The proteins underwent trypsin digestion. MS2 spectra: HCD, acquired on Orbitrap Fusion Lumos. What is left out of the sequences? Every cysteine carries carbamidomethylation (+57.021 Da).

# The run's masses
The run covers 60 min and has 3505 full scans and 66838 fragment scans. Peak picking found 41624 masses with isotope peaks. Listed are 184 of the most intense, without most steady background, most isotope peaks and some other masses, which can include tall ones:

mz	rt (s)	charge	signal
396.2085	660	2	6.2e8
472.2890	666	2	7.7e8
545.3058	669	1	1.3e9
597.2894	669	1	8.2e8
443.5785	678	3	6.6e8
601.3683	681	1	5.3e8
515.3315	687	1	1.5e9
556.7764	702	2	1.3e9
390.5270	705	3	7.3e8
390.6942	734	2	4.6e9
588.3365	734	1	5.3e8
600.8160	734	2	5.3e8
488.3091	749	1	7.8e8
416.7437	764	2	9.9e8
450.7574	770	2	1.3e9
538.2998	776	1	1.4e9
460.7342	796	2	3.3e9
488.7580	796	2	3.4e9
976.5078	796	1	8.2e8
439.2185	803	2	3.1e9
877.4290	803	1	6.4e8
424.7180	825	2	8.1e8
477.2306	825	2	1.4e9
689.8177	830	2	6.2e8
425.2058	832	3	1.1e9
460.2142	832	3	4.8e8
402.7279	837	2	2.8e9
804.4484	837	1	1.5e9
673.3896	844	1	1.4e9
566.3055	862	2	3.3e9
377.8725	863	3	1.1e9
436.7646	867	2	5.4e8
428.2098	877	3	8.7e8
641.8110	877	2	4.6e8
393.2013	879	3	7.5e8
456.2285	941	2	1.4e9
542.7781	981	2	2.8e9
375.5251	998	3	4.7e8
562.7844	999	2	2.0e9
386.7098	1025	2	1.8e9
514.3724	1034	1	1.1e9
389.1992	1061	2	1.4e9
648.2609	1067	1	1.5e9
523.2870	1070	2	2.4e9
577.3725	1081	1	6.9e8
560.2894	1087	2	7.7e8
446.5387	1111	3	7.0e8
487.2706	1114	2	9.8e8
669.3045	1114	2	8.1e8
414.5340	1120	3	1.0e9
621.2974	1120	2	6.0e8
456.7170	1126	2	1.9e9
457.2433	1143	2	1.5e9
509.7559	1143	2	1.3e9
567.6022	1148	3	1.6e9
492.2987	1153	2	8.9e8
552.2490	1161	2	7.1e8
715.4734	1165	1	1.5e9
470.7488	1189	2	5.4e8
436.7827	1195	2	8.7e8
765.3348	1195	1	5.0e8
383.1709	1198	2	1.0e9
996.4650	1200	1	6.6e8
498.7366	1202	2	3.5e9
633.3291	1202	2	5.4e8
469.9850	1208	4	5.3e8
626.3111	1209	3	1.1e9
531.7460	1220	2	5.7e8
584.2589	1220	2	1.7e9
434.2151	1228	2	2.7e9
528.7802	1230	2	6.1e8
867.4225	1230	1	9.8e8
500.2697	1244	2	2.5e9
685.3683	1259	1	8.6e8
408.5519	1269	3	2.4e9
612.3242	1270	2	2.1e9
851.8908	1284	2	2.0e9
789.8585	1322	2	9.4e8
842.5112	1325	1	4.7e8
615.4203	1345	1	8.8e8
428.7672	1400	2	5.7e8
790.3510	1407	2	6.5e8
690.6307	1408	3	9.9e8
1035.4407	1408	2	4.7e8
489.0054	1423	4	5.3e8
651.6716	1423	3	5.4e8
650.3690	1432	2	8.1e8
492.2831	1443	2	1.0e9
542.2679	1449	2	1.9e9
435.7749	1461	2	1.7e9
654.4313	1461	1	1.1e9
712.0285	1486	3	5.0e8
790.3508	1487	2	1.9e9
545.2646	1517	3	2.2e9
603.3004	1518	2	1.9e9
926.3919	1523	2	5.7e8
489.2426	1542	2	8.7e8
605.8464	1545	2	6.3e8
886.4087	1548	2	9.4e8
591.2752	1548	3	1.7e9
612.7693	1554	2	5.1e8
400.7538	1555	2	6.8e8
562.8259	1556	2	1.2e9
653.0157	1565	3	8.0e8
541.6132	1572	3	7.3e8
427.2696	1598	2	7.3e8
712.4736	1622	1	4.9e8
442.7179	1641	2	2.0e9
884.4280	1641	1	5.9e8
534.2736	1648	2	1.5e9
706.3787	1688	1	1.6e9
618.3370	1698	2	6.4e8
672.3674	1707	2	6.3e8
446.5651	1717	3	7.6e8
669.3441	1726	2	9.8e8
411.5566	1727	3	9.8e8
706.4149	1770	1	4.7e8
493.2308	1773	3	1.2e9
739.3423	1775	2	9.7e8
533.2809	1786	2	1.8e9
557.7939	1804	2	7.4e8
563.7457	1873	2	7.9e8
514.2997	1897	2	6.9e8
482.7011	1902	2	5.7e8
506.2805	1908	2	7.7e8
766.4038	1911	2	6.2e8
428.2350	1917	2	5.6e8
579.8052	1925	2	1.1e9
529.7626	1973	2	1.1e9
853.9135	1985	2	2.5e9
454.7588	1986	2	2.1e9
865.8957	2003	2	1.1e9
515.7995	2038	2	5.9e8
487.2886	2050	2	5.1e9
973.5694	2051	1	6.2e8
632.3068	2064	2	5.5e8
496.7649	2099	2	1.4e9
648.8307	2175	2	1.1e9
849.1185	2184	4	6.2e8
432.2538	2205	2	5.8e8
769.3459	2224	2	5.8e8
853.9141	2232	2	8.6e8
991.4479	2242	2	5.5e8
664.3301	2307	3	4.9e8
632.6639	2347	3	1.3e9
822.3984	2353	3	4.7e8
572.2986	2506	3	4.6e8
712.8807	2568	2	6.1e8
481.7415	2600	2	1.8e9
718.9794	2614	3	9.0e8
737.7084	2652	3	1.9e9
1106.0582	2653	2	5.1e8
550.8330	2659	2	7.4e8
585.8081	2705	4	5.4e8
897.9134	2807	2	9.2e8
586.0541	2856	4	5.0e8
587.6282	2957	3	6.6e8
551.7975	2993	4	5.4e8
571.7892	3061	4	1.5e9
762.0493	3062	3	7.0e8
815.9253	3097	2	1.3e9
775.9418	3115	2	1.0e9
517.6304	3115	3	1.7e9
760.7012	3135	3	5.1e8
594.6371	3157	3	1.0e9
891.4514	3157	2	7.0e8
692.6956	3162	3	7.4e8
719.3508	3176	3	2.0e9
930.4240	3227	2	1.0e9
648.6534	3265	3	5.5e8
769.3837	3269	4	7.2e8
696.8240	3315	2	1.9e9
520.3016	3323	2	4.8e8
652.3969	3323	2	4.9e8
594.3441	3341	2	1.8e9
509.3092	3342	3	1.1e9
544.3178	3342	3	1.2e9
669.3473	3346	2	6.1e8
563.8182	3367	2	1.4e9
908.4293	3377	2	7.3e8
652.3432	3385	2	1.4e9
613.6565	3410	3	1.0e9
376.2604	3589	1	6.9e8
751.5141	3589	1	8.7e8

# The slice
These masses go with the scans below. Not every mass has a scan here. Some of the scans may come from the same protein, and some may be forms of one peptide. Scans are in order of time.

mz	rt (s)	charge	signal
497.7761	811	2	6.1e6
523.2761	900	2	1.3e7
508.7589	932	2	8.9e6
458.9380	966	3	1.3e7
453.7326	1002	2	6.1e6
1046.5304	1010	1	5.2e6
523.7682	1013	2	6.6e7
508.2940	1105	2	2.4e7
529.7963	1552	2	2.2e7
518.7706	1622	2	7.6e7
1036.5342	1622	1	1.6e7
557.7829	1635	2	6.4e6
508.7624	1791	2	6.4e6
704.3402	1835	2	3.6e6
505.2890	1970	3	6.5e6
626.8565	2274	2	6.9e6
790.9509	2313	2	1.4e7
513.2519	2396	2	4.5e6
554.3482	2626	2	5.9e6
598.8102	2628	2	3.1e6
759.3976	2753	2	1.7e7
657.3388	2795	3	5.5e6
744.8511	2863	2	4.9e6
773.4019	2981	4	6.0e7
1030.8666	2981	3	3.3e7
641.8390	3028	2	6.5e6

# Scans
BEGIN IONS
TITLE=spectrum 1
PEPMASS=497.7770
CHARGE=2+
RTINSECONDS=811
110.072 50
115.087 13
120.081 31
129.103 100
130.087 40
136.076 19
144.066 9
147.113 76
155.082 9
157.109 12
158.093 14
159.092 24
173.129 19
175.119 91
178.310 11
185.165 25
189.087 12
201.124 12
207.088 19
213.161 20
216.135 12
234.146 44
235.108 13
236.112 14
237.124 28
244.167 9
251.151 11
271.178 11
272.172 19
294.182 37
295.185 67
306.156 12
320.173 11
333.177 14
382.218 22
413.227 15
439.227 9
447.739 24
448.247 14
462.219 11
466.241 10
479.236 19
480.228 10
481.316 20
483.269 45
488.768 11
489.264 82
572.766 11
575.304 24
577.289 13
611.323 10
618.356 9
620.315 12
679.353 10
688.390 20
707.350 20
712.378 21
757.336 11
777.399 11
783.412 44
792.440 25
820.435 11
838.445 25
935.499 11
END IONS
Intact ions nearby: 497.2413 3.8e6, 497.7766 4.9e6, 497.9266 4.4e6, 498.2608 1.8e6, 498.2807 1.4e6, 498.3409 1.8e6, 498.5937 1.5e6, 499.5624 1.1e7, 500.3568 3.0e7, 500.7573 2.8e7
First choice: RGYTAASIR
How sure: 99%
Fragment annotation: 175.12 = y1 +R, 618.36 = y6, 838.45 = y8 +GY, 620.32 = b6, 707.35 = b7 +S, 820.44 = b8 +I, 157.11 = y1-H2O, 158.09 = y1-NH3, 271.18 = y2-NH3, 679.35 = a7, 792.44 = a8, 488.77 = parent-H2O(2+), 489.26 = parent-NH3(2+), 136.08 = Y immonium

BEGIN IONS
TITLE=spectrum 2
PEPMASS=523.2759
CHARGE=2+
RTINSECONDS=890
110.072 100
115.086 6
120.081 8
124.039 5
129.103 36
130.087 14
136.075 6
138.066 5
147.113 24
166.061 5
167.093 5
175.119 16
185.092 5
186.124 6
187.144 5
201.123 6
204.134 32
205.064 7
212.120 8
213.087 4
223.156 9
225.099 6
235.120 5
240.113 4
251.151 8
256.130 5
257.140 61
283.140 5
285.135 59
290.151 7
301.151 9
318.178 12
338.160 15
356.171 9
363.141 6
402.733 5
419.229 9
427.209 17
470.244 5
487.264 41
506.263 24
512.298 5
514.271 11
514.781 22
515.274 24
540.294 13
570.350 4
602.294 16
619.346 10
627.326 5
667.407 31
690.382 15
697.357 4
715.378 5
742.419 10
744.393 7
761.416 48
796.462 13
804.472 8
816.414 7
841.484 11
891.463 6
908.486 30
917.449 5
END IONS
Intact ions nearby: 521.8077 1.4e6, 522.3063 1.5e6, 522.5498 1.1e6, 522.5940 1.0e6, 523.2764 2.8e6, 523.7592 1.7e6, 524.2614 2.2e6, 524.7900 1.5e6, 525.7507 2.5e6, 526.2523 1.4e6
First choice: HFAALSTNGK
How sure: 99%
Fragment annotation: 147.11 = y1 +K, 204.13 = y2 +G, 318.18 = y3 +N, 419.23 = y4 +T, 506.26 = y5 +S, 619.35 = y6 +L, 690.38 = y7 +A, 761.42 = y8 +A, 908.49 = y9 +F, 285.14 = b2 +HF, 356.17 = b3 +A, 427.21 = b4 +A, 540.29 = b5 +L, 627.33 = b6 +S, 129.10 = y1-H2O, 130.09 = y1-NH3, 186.12 = y2-H2O, 301.15 = y3-NH3, 744.39 = y8-NH3, 891.46 = y9-NH3, 338.16 = b3-H2O, 257.14 = a2, 512.30 = a5, 514.27 = parent-H2O(2+), 201.12 = int(LS), 290.15 = int(FAA), 110.07 = H immonium, 120.08 = F immonium

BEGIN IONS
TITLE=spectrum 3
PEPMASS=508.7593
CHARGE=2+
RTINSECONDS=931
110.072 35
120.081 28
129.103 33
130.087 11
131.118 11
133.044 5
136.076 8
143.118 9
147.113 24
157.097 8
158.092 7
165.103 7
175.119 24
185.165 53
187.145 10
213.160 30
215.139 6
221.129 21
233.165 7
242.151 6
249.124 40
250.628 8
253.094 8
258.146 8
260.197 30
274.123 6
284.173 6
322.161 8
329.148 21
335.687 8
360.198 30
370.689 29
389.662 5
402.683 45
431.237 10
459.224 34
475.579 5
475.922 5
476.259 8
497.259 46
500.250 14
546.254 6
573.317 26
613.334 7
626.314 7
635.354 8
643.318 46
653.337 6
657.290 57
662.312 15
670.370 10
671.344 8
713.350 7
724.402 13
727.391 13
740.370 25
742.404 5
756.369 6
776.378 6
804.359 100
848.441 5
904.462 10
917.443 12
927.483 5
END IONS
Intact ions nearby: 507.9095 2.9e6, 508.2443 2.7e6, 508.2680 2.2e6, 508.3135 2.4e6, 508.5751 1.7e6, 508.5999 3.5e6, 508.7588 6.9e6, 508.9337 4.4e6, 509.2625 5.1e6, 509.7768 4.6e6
First choice: VLFCHGGAR
How sure: 99%
Fragment annotation: 175.12 = y1 +R, 360.20 = y4 +GGA, 497.26 = y5 +H, 657.29 = y6 +C, 329.15 = y6(2+), 804.36 = y7 +F, 402.68 = y7(2+), 917.44 = y8 +L, 459.22 = y8(2+), 213.16 = b2 +VL, 158.09 = y1-NH3, 185.17 = a2, 500.25 = parent-NH3(2+), 110.07 = H immonium, 120.08 = F immonium, 133.04 = C(cam) immonium

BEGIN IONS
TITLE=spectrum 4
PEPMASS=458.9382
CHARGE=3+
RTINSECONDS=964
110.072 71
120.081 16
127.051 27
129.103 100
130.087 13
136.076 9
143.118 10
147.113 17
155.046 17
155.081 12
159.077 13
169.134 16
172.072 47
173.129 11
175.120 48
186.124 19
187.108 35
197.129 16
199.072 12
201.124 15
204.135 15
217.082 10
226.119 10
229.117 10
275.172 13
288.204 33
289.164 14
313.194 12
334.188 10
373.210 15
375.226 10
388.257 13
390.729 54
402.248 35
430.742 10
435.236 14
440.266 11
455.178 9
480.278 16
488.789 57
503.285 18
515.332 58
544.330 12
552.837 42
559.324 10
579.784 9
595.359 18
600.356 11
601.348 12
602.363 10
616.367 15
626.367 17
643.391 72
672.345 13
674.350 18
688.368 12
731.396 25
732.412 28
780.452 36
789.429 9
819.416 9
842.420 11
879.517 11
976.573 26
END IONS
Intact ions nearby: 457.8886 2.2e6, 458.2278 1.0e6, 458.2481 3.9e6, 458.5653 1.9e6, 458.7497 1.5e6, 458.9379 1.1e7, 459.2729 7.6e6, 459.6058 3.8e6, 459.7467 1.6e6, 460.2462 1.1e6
First choice: unknown

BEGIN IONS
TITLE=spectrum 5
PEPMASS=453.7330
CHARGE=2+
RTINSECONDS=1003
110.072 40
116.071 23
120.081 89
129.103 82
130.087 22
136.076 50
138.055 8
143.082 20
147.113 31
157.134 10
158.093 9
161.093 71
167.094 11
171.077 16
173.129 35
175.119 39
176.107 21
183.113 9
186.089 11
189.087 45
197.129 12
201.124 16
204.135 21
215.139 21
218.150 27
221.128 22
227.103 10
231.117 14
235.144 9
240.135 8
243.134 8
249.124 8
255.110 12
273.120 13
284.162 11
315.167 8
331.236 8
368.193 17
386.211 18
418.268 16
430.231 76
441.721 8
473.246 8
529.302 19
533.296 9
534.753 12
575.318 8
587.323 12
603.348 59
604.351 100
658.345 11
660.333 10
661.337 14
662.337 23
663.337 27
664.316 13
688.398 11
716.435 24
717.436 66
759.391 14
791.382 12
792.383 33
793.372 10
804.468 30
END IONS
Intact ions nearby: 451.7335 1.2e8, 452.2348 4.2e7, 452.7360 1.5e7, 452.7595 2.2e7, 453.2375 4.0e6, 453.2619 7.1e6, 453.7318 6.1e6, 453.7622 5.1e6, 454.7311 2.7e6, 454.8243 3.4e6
First choice: FTEVPEGK
How sure: 99%
Fragment annotation: 147.11 = y1 +K, 204.14 = y2 +G, 430.23 = y4 +PE, 529.30 = y5 +V, 658.35 = y6 +E, 759.39 = y7 +T, 249.12 = b2 +FT, 129.10 = y1-H2O, 130.09 = y1-NH3, 315.17 = y3-H2O, 231.12 = b2-H2O, 221.13 = a2, 120.08 = F immonium
Probably co-isolated: TSLGQSIAK (2+), giving 189.09 = b2, 218.15 = y2, 331.24 = y3, 418.27 = y4, 603.35 = y6, 716.44 = y7

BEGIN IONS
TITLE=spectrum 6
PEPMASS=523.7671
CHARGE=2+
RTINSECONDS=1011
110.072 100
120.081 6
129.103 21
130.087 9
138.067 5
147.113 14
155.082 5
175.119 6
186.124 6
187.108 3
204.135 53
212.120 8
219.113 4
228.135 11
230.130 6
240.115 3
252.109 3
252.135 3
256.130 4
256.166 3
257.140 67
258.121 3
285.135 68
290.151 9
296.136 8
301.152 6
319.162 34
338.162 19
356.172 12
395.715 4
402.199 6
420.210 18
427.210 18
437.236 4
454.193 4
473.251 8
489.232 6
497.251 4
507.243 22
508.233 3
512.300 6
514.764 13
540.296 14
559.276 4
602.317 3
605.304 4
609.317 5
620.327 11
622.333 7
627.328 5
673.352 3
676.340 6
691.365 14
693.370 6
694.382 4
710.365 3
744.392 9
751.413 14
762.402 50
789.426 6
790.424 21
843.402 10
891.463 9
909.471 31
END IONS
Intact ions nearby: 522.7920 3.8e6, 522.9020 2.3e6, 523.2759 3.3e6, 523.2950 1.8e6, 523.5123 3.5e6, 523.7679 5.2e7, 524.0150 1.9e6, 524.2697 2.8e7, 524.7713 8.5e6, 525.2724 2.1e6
Compared with scan 2, this peptide measures about 0.98 Da heavier. Recurring here: that scan's b2, b3, b4, b5, b6, y1 and y2. Moved by the same mass: scan 2's y3 to 319.16, y4 to 420.21, y5 to 507.24, y6 to 620.33, y7 to 691.37.
First choice: HFAALSTN(+0.98)GK
How sure: 99%
Fragment annotation: 147.11 = y1 +K, 204.14 = y2 +G, 319.16 = y3 +N(+0.98), 420.21 = y4 +T, 507.24 = y5 +S, 620.33 = y6 +L, 691.37 = y7 +A, 762.40 = y8 +A, 909.47 = y9 +F, 285.14 = b2 +HF, 356.17 = b3 +A, 427.21 = b4 +A, 540.30 = b5 +L, 627.33 = b6 +S, 843.40 = b8 +TN(+0.98), 129.10 = y1-H2O, 130.09 = y1-NH3, 186.12 = y2-H2O, 187.11 = y2-NH3, 301.15 = y3-H2O, 402.20 = y4-H2O, 489.23 = y5-H2O, 602.32 = y6-H2O, 673.35 = y7-H2O, 744.39 = y8-H2O, 891.46 = y9-H2O, 338.16 = b3-H2O, 609.32 = b6-H2O, 710.37 = b7-H2O, 257.14 = a2, 512.30 = a5, 514.76 = parent-H2O(2+), 219.11 = int(FA), 256.17 = int(AAL), 290.15 = int(FAA), 110.07 = H immonium, 120.08 = F immonium

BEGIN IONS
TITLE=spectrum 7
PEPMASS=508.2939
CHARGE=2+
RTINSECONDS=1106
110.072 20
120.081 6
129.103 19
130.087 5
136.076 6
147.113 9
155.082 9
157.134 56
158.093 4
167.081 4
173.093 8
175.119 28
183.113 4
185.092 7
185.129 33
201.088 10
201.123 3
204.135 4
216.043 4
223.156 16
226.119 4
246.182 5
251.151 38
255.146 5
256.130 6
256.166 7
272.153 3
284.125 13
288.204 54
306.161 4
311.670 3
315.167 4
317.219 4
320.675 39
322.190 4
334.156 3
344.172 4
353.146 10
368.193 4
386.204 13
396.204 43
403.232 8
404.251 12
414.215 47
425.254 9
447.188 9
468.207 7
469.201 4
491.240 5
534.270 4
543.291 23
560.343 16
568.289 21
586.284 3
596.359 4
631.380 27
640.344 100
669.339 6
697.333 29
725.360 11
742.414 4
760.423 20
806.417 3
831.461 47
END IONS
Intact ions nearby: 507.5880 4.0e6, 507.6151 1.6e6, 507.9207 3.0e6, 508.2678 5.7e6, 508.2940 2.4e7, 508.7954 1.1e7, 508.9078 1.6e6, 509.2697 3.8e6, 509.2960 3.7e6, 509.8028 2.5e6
First choice: no reliable match

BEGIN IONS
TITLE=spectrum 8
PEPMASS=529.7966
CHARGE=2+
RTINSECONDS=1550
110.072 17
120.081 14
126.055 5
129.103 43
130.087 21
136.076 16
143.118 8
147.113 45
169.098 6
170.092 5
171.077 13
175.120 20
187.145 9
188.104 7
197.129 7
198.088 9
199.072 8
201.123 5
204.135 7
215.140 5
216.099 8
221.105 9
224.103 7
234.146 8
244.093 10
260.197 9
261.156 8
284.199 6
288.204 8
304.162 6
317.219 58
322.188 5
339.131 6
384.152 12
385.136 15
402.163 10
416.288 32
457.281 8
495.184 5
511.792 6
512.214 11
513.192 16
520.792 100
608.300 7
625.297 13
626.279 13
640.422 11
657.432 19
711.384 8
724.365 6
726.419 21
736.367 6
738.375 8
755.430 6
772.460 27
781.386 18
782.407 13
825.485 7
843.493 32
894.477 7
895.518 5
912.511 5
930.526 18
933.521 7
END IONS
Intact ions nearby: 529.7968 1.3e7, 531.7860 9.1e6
First choice: QSADQLLGVK
How sure: 99%
Fragment annotation: 147.11 = y1 +K, 416.29 = y4 +LGV, 657.43 = y6 +QL, 772.46 = y7 +D, 843.49 = y8 +A, 930.53 = y9 +S, 216.10 = b2 +QS, 402.16 = b4 +AD, 129.10 = y1-H2O, 130.09 = y1-NH3, 755.43 = y7-NH3, 825.49 = y8-H2O, 912.51 = y9-H2O, 198.09 = b2-H2O, 199.07 = b2-NH3, 384.15 = b4-H2O, 385.14 = b4-NH3, 512.21 = b5-H2O, 513.19 = b5-NH3, 625.30 = b6-H2O, 626.28 = b6-NH3, 738.38 = b7-H2O, 894.48 = b9-H2O, 188.10 = a2, 520.79 = parent-H2O(2+), 244.09 = int(DQ), 284.20 = int(LLG)

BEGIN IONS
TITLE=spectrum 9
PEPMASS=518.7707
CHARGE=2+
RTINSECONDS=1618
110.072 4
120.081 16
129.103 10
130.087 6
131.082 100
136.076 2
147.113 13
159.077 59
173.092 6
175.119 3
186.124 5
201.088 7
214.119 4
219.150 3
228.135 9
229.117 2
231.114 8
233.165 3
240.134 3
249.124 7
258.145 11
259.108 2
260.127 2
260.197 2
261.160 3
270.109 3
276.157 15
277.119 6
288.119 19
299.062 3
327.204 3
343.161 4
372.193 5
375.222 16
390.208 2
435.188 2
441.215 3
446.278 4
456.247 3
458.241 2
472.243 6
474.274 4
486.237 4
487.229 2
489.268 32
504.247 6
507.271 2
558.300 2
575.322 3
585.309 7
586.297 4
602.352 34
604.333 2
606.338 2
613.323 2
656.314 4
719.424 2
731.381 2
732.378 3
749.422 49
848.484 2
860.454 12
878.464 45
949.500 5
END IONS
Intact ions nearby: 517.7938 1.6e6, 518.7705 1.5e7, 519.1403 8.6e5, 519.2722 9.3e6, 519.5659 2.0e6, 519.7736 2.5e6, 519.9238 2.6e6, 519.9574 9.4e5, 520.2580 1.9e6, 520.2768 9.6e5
First choice: SAEFLNVEK
How sure: 99%
Fragment annotation: 147.11 = y1 +K, 276.16 = y2 +E, 375.22 = y3 +V, 489.27 = y4 +N, 602.35 = y5 +L, 749.42 = y6 +F, 878.46 = y7 +E, 949.50 = y8 +A, 159.08 = b2 +SA, 288.12 = b3 +E, 435.19 = b4 +F, 129.10 = y1-H2O, 130.09 = y1-NH3, 258.15 = y2-H2O, 472.24 = y4-NH3, 860.45 = y7-H2O, 270.11 = b3-H2O, 131.08 = a2, 260.13 = a3, 173.09 = int(AE-CO), 186.12 = int(NV-CO), 201.09 = int(AE), 214.12 = int(NV), 228.14 = int(LN), 229.12 = int(VE), 233.17 = int(FL-CO), 249.12 = int(EF-CO), 259.11 = int(EF-H2O), 261.16 = int(FL), 277.12 = int(EF), 327.20 = int(LNV), 343.16 = int(NVE), 456.25 = int(LNVE), 474.27 = int(FLNV), 504.25 = int(EFLN), 120.08 = F immonium

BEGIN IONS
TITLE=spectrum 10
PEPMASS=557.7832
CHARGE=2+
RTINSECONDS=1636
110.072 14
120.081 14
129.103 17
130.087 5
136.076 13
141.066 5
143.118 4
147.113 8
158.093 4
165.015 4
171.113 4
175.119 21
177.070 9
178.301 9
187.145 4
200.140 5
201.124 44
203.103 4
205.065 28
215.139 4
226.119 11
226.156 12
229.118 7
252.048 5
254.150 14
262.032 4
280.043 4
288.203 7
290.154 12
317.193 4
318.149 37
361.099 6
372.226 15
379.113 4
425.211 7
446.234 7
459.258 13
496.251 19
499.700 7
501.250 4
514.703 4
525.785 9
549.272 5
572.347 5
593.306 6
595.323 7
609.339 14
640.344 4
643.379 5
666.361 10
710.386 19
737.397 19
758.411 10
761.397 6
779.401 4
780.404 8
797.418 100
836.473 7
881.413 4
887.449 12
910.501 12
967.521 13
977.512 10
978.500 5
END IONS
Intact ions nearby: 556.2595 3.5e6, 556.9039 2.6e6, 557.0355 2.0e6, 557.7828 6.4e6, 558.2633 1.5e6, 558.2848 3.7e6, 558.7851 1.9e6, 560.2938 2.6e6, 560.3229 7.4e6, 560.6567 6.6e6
First choice: M(+15.99)GISTIASYR
How sure: 99%
Fragment annotation: 175.12 = y1 +R, 425.21 = y3 +SY, 496.25 = y4 +A, 609.34 = y5 +I, 710.39 = y6 +T, 797.42 = y7 +S, 910.50 = y8 +I, 967.52 = y9 +G, 205.07 = b2 +M(+15.99)G, 318.15 = b3 +I, 158.09 = y1-NH3, 779.40 = y7-H2O, 141.07 = b2-CH4SO, 254.15 = b3-CH4SO, 177.07 = a2, 290.15 = a3, 525.79 = parent-CH4SO(2+), 549.27 = parent-NH3(2+), 143.12 = int(GI-CO), 171.11 = int(GI), 187.15 = int(TI-CO), 201.12 = int(IS), 215.14 = int(TI), 136.08 = Y immonium

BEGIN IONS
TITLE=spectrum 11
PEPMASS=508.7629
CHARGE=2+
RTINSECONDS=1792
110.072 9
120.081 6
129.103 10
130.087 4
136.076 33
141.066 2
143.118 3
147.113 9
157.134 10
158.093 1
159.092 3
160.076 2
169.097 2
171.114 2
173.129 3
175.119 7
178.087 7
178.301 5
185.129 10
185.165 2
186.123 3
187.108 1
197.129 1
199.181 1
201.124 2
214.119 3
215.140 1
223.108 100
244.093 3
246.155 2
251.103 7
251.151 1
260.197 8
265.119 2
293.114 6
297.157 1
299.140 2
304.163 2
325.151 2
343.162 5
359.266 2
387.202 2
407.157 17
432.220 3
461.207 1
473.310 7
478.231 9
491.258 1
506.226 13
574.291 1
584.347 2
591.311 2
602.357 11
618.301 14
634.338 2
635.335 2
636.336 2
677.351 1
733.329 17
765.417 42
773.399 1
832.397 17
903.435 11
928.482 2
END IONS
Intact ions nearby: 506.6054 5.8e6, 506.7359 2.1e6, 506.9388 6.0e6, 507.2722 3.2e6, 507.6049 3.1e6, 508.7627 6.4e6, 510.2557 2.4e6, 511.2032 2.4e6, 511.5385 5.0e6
First choice: LAVDWQER
How sure: 99%
Fragment annotation: 175.12 = y1 +R, 304.16 = y2 +E, 432.22 = y3 +Q, 618.30 = y4 +W, 733.33 = y5 +D, 832.40 = y6 +V, 903.44 = y7 +A, 185.13 = b2 +LA, 158.09 = y1-NH3, 157.13 = a2, 159.09 = W immonium

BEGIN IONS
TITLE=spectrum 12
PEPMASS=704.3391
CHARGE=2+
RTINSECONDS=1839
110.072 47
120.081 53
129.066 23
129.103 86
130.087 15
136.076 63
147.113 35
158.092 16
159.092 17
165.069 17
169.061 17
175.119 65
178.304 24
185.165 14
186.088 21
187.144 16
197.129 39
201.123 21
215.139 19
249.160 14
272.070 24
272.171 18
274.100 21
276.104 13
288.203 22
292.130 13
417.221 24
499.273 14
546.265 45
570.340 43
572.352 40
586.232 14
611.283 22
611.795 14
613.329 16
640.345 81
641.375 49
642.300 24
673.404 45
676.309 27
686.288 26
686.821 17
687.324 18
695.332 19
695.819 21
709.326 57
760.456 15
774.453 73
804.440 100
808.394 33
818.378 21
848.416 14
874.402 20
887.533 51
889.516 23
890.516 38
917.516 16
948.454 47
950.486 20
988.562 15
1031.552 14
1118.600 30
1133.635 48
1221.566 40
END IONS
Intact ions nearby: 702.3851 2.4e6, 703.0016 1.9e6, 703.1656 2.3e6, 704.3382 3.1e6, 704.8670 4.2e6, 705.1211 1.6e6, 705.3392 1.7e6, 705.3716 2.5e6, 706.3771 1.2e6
First choice: ECSNIYAPLANR
How sure: 99%
Fragment annotation: 175.12 = y1 +R, 570.34 = y5, 641.38 = y6 +A, 804.44 = y7 +Y, 917.52 = y8 +I, 1118.60 = y10 +SN, 158.09 = y1-NH3, 272.07 = b2-H2O, 586.23 = b5-H2O, 695.33 = parent-H2O(2+), 695.82 = parent-NH3(2+), 136.08 = Y immonium

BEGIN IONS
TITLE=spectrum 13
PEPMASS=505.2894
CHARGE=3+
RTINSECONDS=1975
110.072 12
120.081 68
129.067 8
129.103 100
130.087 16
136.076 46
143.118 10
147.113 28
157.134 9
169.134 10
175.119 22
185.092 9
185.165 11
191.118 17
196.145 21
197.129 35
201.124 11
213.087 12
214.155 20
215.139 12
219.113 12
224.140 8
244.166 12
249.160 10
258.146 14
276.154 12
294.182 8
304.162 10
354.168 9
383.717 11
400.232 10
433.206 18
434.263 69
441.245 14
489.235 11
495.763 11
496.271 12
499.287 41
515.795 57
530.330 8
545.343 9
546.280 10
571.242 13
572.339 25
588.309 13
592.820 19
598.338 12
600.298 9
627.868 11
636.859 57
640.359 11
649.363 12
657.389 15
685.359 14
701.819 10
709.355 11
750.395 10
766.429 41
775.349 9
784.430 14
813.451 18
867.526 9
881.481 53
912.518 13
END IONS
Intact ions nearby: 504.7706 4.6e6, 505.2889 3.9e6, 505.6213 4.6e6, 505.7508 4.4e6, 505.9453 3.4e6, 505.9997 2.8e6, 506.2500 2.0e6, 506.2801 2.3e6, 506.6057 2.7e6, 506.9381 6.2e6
First choice: QIEIYPIAGTRPR
How sure: 99%
Fragment annotation: 175.12 = y1 +R, 657.39 = y6, 867.53 = y8 +PI, 434.26 = y8(2+), 515.80 = y9(2+) +Y, 572.34 = y10(2+) +I, 636.86 = y11(2+) +E, 640.36 = y6-NH3, 224.14 = b2-H2O, 354.17 = b3-NH3, 214.16 = a2, 499.29 = parent-H2O(3+), 136.08 = Y immonium

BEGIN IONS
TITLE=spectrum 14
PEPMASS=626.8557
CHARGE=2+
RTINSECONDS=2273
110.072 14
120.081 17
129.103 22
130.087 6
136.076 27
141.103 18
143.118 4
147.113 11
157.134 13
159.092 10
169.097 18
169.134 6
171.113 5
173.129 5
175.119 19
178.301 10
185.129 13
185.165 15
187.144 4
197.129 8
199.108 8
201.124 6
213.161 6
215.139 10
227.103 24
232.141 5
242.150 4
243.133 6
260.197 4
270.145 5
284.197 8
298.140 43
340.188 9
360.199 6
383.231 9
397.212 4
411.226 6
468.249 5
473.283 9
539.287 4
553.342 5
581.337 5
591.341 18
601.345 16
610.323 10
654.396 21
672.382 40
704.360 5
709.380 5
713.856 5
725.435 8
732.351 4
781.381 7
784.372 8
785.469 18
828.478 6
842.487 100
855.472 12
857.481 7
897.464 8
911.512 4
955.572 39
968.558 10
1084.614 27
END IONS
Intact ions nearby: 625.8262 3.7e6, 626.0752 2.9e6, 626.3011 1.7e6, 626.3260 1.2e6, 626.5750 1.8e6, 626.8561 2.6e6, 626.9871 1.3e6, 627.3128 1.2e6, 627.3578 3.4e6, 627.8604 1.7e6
First choice: APEIGLAQLQGR
How sure: 99%
Fragment annotation: 175.12 = y1 +R, 232.14 = y2 +G, 360.20 = y3 +Q, 473.28 = y4 +L, 601.35 = y5 +Q, 672.38 = y6 +A, 785.47 = y7 +L, 842.49 = y8 +G, 955.57 = y9 +I, 1084.61 = y10 +E, 591.34 = y11(2+) +P, 169.10 = b2 +AP, 298.14 = b3 +E, 411.23 = b4 +I, 468.25 = b5 +G, 581.34 = b6 +L, 141.10 = a2, 270.15 = a3, 383.23 = a4, 143.12 = int(IG-CO), 157.13 = int(LA-CO), 171.11 = int(IG), 185.13 = int(LA), 199.11 = int(PE-CO), 215.14 = int(EI-CO), 227.10 = int(PE), 242.15 = int(QL), 243.13 = int(EI), 284.20 = int(IGL), 340.19 = int(PEI), 397.21 = int(PEIG)

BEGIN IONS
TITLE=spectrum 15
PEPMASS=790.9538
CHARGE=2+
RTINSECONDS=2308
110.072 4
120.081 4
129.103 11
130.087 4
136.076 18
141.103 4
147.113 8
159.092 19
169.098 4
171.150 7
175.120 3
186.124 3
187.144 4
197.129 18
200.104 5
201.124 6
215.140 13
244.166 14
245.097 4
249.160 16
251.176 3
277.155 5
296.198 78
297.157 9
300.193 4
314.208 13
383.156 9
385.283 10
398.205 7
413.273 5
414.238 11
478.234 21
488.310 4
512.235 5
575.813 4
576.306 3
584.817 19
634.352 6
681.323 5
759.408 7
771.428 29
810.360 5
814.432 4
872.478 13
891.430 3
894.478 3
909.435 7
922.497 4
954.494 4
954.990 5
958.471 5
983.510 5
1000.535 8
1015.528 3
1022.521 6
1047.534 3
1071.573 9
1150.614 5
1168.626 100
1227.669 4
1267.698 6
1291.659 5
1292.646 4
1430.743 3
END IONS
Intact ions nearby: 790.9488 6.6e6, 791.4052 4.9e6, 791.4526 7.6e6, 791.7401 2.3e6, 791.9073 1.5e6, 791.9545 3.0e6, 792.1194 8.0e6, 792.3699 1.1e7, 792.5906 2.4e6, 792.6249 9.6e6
First choice: LTVVPAQTPADEVLK
How sure: 99%
Fragment annotation: 147.11 = y1 +K, 488.31 = y4 +EVL, 771.43 = y7 +PAD, 872.48 = y8 +T, 1000.54 = y9 +Q, 1071.57 = y10 +A, 1168.63 = y11 +P, 584.82 = y11(2+), 1267.70 = y12 +V, 634.35 = y12(2+), 215.14 = b2 +LT, 314.21 = b3 +V, 129.10 = y1-H2O, 130.09 = y1-NH3, 983.51 = y9-NH3, 1150.61 = y11-H2O, 575.81 = y11-H2O(2+), 576.31 = y11-NH3(2+), 197.13 = b2-H2O, 296.20 = b3-H2O, 187.14 = a2, 141.10 = int(PA-CO), 169.10 = int(PA), 200.10 = int(AQ), 201.12 = int(TV), 297.16 = int(PAQ), 300.19 = int(TVV), 398.21 = int(PAQT), 512.24 = int(PADEV)

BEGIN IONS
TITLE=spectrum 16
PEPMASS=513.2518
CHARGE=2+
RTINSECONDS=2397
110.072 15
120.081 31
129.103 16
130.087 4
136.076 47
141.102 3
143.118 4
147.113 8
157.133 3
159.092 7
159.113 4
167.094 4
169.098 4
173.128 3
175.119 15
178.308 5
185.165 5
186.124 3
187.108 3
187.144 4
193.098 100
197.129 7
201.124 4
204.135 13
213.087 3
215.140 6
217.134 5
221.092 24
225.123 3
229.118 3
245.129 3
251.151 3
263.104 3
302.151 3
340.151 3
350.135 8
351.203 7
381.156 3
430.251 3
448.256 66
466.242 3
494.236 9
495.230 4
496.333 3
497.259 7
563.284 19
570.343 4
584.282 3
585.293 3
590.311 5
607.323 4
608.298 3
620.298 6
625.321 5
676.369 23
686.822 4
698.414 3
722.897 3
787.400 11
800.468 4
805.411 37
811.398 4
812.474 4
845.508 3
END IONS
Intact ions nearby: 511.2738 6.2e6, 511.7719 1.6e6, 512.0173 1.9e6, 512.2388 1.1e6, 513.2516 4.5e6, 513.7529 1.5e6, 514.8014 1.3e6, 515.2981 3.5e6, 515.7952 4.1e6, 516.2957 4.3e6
First choice: GYEIDPFGK
How sure: 99%
Fragment annotation: 147.11 = y1 +K, 204.14 = y2 +G, 351.20 = y3 +F, 448.26 = y4 +P, 563.28 = y5 +D, 676.37 = y6 +I, 805.41 = y7 +E, 221.09 = b2 +GY, 350.14 = b3 +E, 129.10 = y1-H2O, 130.09 = y1-NH3, 186.12 = y2-H2O, 187.11 = y2-NH3, 787.40 = y7-H2O, 193.10 = a2, 201.12 = int(ID-CO), 213.09 = int(DP), 217.13 = int(PF-CO), 229.12 = int(ID), 245.13 = int(PF), 302.15 = int(PFG), 120.08 = F immonium, 136.08 = Y immonium

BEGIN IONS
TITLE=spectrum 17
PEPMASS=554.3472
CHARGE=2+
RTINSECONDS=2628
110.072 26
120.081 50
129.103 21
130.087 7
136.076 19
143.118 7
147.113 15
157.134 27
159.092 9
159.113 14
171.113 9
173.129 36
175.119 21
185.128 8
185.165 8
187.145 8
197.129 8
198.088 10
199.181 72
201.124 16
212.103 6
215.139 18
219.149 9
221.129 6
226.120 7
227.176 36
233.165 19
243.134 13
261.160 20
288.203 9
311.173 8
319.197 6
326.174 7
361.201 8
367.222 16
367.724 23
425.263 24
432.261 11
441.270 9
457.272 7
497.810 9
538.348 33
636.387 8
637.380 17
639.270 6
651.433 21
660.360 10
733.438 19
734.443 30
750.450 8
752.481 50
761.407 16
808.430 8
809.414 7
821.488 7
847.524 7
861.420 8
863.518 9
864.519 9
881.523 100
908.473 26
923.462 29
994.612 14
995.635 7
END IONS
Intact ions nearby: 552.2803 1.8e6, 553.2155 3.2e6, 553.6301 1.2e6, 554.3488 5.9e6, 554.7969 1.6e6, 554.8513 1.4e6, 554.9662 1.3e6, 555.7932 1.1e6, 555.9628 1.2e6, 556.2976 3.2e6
First choice: LLETLIHLR
How sure: 99%
Fragment annotation: 175.12 = y1 +R, 288.20 = y2 +L, 425.26 = y3 +H, 538.35 = y4 +I, 651.43 = y5 +L, 752.48 = y6 +T, 881.52 = y7 +E, 441.27 = y7(2+), 994.61 = y8 +L, 497.81 = y8(2+), 227.18 = b2 +LL, 457.27 = b4 +ET, 261.16 = y4-NH3(2+), 863.52 = y7-H2O, 432.26 = y7-H2O(2+), 199.18 = a2, 187.15 = int(TL-CO), 197.13 = int(TL-H2O), 215.14 = int(TL), 243.13 = int(LE), 110.07 = H immonium, 864.52 = y7-H2O isotope

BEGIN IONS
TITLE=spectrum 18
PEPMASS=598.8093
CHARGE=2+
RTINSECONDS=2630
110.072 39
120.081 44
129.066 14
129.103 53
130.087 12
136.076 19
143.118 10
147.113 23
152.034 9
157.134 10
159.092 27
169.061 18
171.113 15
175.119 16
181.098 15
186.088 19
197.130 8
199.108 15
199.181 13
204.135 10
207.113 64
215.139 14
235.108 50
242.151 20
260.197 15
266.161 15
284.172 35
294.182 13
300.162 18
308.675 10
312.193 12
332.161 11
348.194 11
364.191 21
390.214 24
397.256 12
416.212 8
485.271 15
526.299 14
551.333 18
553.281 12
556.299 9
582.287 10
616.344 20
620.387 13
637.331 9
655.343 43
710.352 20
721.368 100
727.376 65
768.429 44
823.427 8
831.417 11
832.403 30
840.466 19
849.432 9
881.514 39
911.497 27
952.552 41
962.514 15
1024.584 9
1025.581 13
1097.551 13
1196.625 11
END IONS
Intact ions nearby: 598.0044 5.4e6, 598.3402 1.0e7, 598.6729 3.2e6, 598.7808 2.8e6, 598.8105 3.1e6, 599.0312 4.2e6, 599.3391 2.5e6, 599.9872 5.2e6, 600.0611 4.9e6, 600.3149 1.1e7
First choice: SFIQPAYWGK
How sure: 99%
Fragment annotation: 147.11 = y1 +K, 204.14 = y2 +G, 390.21 = y3 +W, 553.28 = y4 +Y, 721.37 = y6 +PA, 849.43 = y7 +Q, 962.51 = y8 +I, 235.11 = b2 +SF, 348.19 = b3 +I, 129.10 = y1-H2O, 130.09 = y1-NH3, 832.40 = y7-NH3, 207.11 = a2, 332.16 = int(PAY), 120.08 = F immonium, 136.08 = Y immonium, 159.09 = W immonium
Probably co-isolated: KLDAGNQLALIEELHK (3+), giving 284.17 = y2, 397.26 = y3, 485.27 = b5, 526.30 = y4, 655.34 = y5, 727.38 = b7, 768.43 = y6, 840.47 = b8, 881.51 = y7, 911.50 = b9, 952.55 = y8, 1024.58 = b10

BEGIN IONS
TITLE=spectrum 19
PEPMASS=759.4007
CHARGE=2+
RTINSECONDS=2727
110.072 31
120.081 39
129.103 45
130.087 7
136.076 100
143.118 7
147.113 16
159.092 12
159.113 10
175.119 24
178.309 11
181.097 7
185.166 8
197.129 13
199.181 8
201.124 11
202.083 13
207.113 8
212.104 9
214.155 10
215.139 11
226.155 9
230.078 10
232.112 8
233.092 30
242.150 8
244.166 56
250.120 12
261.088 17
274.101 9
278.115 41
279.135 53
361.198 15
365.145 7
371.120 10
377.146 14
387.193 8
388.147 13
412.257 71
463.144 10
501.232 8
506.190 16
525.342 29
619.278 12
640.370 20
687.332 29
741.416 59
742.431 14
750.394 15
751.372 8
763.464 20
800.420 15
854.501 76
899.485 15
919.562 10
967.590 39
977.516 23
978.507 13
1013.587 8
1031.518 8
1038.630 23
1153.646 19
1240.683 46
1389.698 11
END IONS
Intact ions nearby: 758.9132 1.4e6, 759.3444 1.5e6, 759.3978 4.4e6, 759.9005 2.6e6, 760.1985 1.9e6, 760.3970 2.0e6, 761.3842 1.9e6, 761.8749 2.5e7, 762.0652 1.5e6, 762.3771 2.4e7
First choice: not identified

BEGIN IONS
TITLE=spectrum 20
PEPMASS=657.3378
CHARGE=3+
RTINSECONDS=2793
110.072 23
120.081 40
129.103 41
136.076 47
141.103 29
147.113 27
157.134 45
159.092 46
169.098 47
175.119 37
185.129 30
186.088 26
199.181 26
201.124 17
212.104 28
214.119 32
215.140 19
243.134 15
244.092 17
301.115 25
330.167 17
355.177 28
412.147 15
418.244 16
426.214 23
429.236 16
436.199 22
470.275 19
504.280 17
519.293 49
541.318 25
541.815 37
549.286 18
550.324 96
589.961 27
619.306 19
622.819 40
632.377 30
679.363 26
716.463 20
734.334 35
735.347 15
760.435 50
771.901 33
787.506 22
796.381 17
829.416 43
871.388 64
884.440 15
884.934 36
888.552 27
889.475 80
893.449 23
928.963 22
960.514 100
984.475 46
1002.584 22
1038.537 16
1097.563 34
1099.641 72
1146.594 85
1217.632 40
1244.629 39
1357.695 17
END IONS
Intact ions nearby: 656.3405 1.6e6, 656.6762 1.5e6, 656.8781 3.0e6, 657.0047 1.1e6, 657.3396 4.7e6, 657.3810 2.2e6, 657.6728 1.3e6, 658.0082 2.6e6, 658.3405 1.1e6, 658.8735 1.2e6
First choice: LAQDGQIFLLHDDTLDR
How sure: 99%
Fragment annotation: 175.12 = y1 +R, 504.28 = y4 +TLD, 619.31 = y5 +D, 734.33 = y6 +D, 871.39 = y7 +H, 436.20 = y7(2+), 984.48 = y8 +L, 1097.56 = y9 +L, 549.29 = y9(2+), 1244.63 = y10 +F, 622.82 = y10(2+), 679.36 = y11(2+) +I, 771.90 = y13(2+) +GQ, 829.42 = y14(2+) +D, 893.45 = y15(2+) +Q, 928.96 = y16(2+) +A, 185.13 = b2 +LA, 884.44 = y15-H2O(2+), 884.93 = y15-NH3(2+), 157.13 = a2, 301.12 = int(QDG), 330.17 = int(DTL), 110.07 = H immonium, 120.08 = F immonium

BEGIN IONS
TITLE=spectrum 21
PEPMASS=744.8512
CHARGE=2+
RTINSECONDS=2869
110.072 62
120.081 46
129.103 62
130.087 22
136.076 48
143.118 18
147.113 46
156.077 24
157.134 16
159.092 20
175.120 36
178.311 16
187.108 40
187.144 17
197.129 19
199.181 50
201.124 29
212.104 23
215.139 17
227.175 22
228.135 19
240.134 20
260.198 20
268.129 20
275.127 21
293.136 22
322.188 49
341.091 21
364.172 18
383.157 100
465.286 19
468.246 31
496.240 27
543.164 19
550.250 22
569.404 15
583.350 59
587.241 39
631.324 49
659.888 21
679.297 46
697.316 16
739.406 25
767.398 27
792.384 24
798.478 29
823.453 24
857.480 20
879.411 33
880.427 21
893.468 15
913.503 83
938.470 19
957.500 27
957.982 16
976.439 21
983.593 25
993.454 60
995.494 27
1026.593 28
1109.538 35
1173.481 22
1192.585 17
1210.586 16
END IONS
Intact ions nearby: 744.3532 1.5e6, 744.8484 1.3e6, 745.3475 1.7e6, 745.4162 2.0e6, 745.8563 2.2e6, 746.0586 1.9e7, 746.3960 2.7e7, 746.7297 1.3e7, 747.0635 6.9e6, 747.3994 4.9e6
First choice: (-17.03)-QGVDINSIEWAHH
How sure: 99%
Fragment annotation: 156.08 = y1 +H, 293.14 = y2 +H, 364.17 = y3 +A, 550.25 = y4 +W, 679.30 = y5 +E, 792.38 = y6 +I, 879.41 = y7 +S, 993.45 = y8 +N, 268.13 = b3 +(-17.03)-QGV, 383.16 = b4 +D, 496.24 = b5 +I, 697.32 = b7 +NS, 275.13 = y2-H2O, 240.13 = a3, 468.25 = a5, 110.07 = H immonium, 159.09 = W immonium

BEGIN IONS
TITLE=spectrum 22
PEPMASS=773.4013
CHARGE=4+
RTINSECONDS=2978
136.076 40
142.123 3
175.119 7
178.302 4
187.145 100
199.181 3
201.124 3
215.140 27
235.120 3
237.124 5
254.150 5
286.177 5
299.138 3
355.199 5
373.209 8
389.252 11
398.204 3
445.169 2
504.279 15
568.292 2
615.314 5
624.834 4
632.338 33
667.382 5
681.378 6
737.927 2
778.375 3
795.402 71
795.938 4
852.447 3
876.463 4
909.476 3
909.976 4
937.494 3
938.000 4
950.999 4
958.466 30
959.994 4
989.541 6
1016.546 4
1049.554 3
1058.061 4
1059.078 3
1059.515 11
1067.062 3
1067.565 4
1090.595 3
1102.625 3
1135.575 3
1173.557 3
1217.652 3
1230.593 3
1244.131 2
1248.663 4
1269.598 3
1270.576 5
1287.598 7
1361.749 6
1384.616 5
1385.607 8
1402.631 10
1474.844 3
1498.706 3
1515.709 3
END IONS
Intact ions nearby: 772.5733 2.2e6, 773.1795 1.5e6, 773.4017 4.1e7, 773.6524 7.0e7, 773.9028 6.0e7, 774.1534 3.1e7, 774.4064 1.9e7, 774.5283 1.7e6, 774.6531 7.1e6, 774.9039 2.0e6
First choice: TIASLTPHLDKGDILIDGGNTYYQDTIR
How sure: 99%
Fragment annotation: 175.12 = y1 +R, 389.25 = y3 +TI, 504.28 = y4 +D, 632.34 = y5 +Q, 795.40 = y6 +Y, 398.20 = y6(2+), 958.47 = y7 +Y, 1059.52 = y8 +T, 1173.56 = y9 +N, 1287.60 = y11 +GG, 1402.63 = y12 +D, 1515.71 = y13 +I, 1135.58 = y20(2+), 215.14 = b2 +TI, 286.18 = b3 +A, 373.21 = b4 +S, 1016.55 = b20(2+), 1067.06 = b21(2+) +T, 615.31 = y5-NH3, 778.38 = y6-NH3, 1269.60 = y11-H2O, 1270.58 = y11-NH3, 1384.62 = y12-H2O, 1385.61 = y12-NH3, 355.20 = b4-H2O, 1217.65 = b12-NH3, 951.00 = b19-NH3(2+), 1058.06 = b21-H2O(2+), 187.15 = a2, 201.12 = int(SL), 235.12 = int(PH), 136.08 = Y immonium, 1067.57 = b21(2+) isotope

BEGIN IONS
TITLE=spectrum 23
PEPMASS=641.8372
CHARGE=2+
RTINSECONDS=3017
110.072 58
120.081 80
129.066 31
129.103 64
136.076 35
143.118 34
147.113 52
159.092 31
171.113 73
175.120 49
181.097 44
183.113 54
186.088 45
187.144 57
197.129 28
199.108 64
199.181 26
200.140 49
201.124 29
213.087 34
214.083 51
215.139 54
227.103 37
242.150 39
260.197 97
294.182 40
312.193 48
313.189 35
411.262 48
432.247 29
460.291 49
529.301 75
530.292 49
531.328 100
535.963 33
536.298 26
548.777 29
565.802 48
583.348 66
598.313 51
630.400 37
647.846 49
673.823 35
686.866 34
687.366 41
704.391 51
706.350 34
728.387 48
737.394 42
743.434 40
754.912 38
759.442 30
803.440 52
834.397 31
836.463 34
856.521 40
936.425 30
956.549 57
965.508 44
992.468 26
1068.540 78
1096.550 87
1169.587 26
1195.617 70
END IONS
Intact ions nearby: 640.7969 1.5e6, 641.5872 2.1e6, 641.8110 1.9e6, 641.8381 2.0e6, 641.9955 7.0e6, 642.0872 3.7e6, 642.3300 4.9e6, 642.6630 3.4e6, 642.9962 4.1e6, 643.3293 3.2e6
First choice: LTGTDLSFGPFK
How sure: 90%
Fragment annotation: 147.11 = y1 +K, 294.18 = y2 +F, 1068.54 = y10, 1169.59 = y11 +T, 215.14 = b2 +LT, 129.10 = y1-H2O, 197.13 = b2-H2O, 187.14 = a2, 120.08 = F immonium
Probably co-isolated: AVAALLTIPEVGK (2+), giving 171.11 = b2, 242.15 = b3, 313.19 = b4, 432.25 = y4, 529.30 = y5, 743.43 = y7, 856.52 = y8

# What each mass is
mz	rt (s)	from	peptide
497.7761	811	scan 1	RGYTAASIR
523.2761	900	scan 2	HFAALSTNGK
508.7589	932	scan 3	VLFCHGGAR
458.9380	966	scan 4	unassigned
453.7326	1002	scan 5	FTEVPEGK
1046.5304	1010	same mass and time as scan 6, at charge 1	HFAALSTN(+0.98)GK
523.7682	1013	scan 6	HFAALSTN(+0.98)GK
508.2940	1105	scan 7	unassigned
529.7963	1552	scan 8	QSADQLLGVK
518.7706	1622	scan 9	SAEFLNVEK
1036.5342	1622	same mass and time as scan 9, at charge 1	SAEFLNVEK
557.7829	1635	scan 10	M(+15.99)GISTIASYR
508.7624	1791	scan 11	LAVDWQER
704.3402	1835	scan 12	ECSNIYAPLANR
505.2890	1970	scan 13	QIEIYPIAGTRPR
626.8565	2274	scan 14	APEIGLAQLQGR
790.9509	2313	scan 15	LTVVPAQTPADEVLK
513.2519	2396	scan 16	GYEIDPFGK
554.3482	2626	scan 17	LLETLIHLR
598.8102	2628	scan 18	SFIQPAYWGK
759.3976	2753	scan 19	unassigned
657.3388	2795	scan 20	LAQDGQIFLLHDDTLDR
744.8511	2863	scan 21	(-17.03)-QGVDINSIEWAHH
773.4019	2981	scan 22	TIASLTPHLDKGDILIDGGNTYYQDTIR
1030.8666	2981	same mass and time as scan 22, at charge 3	TIASLTPHLDKGDILIDGGNTYYQDTIR
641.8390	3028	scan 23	LTGTDLSFGPFK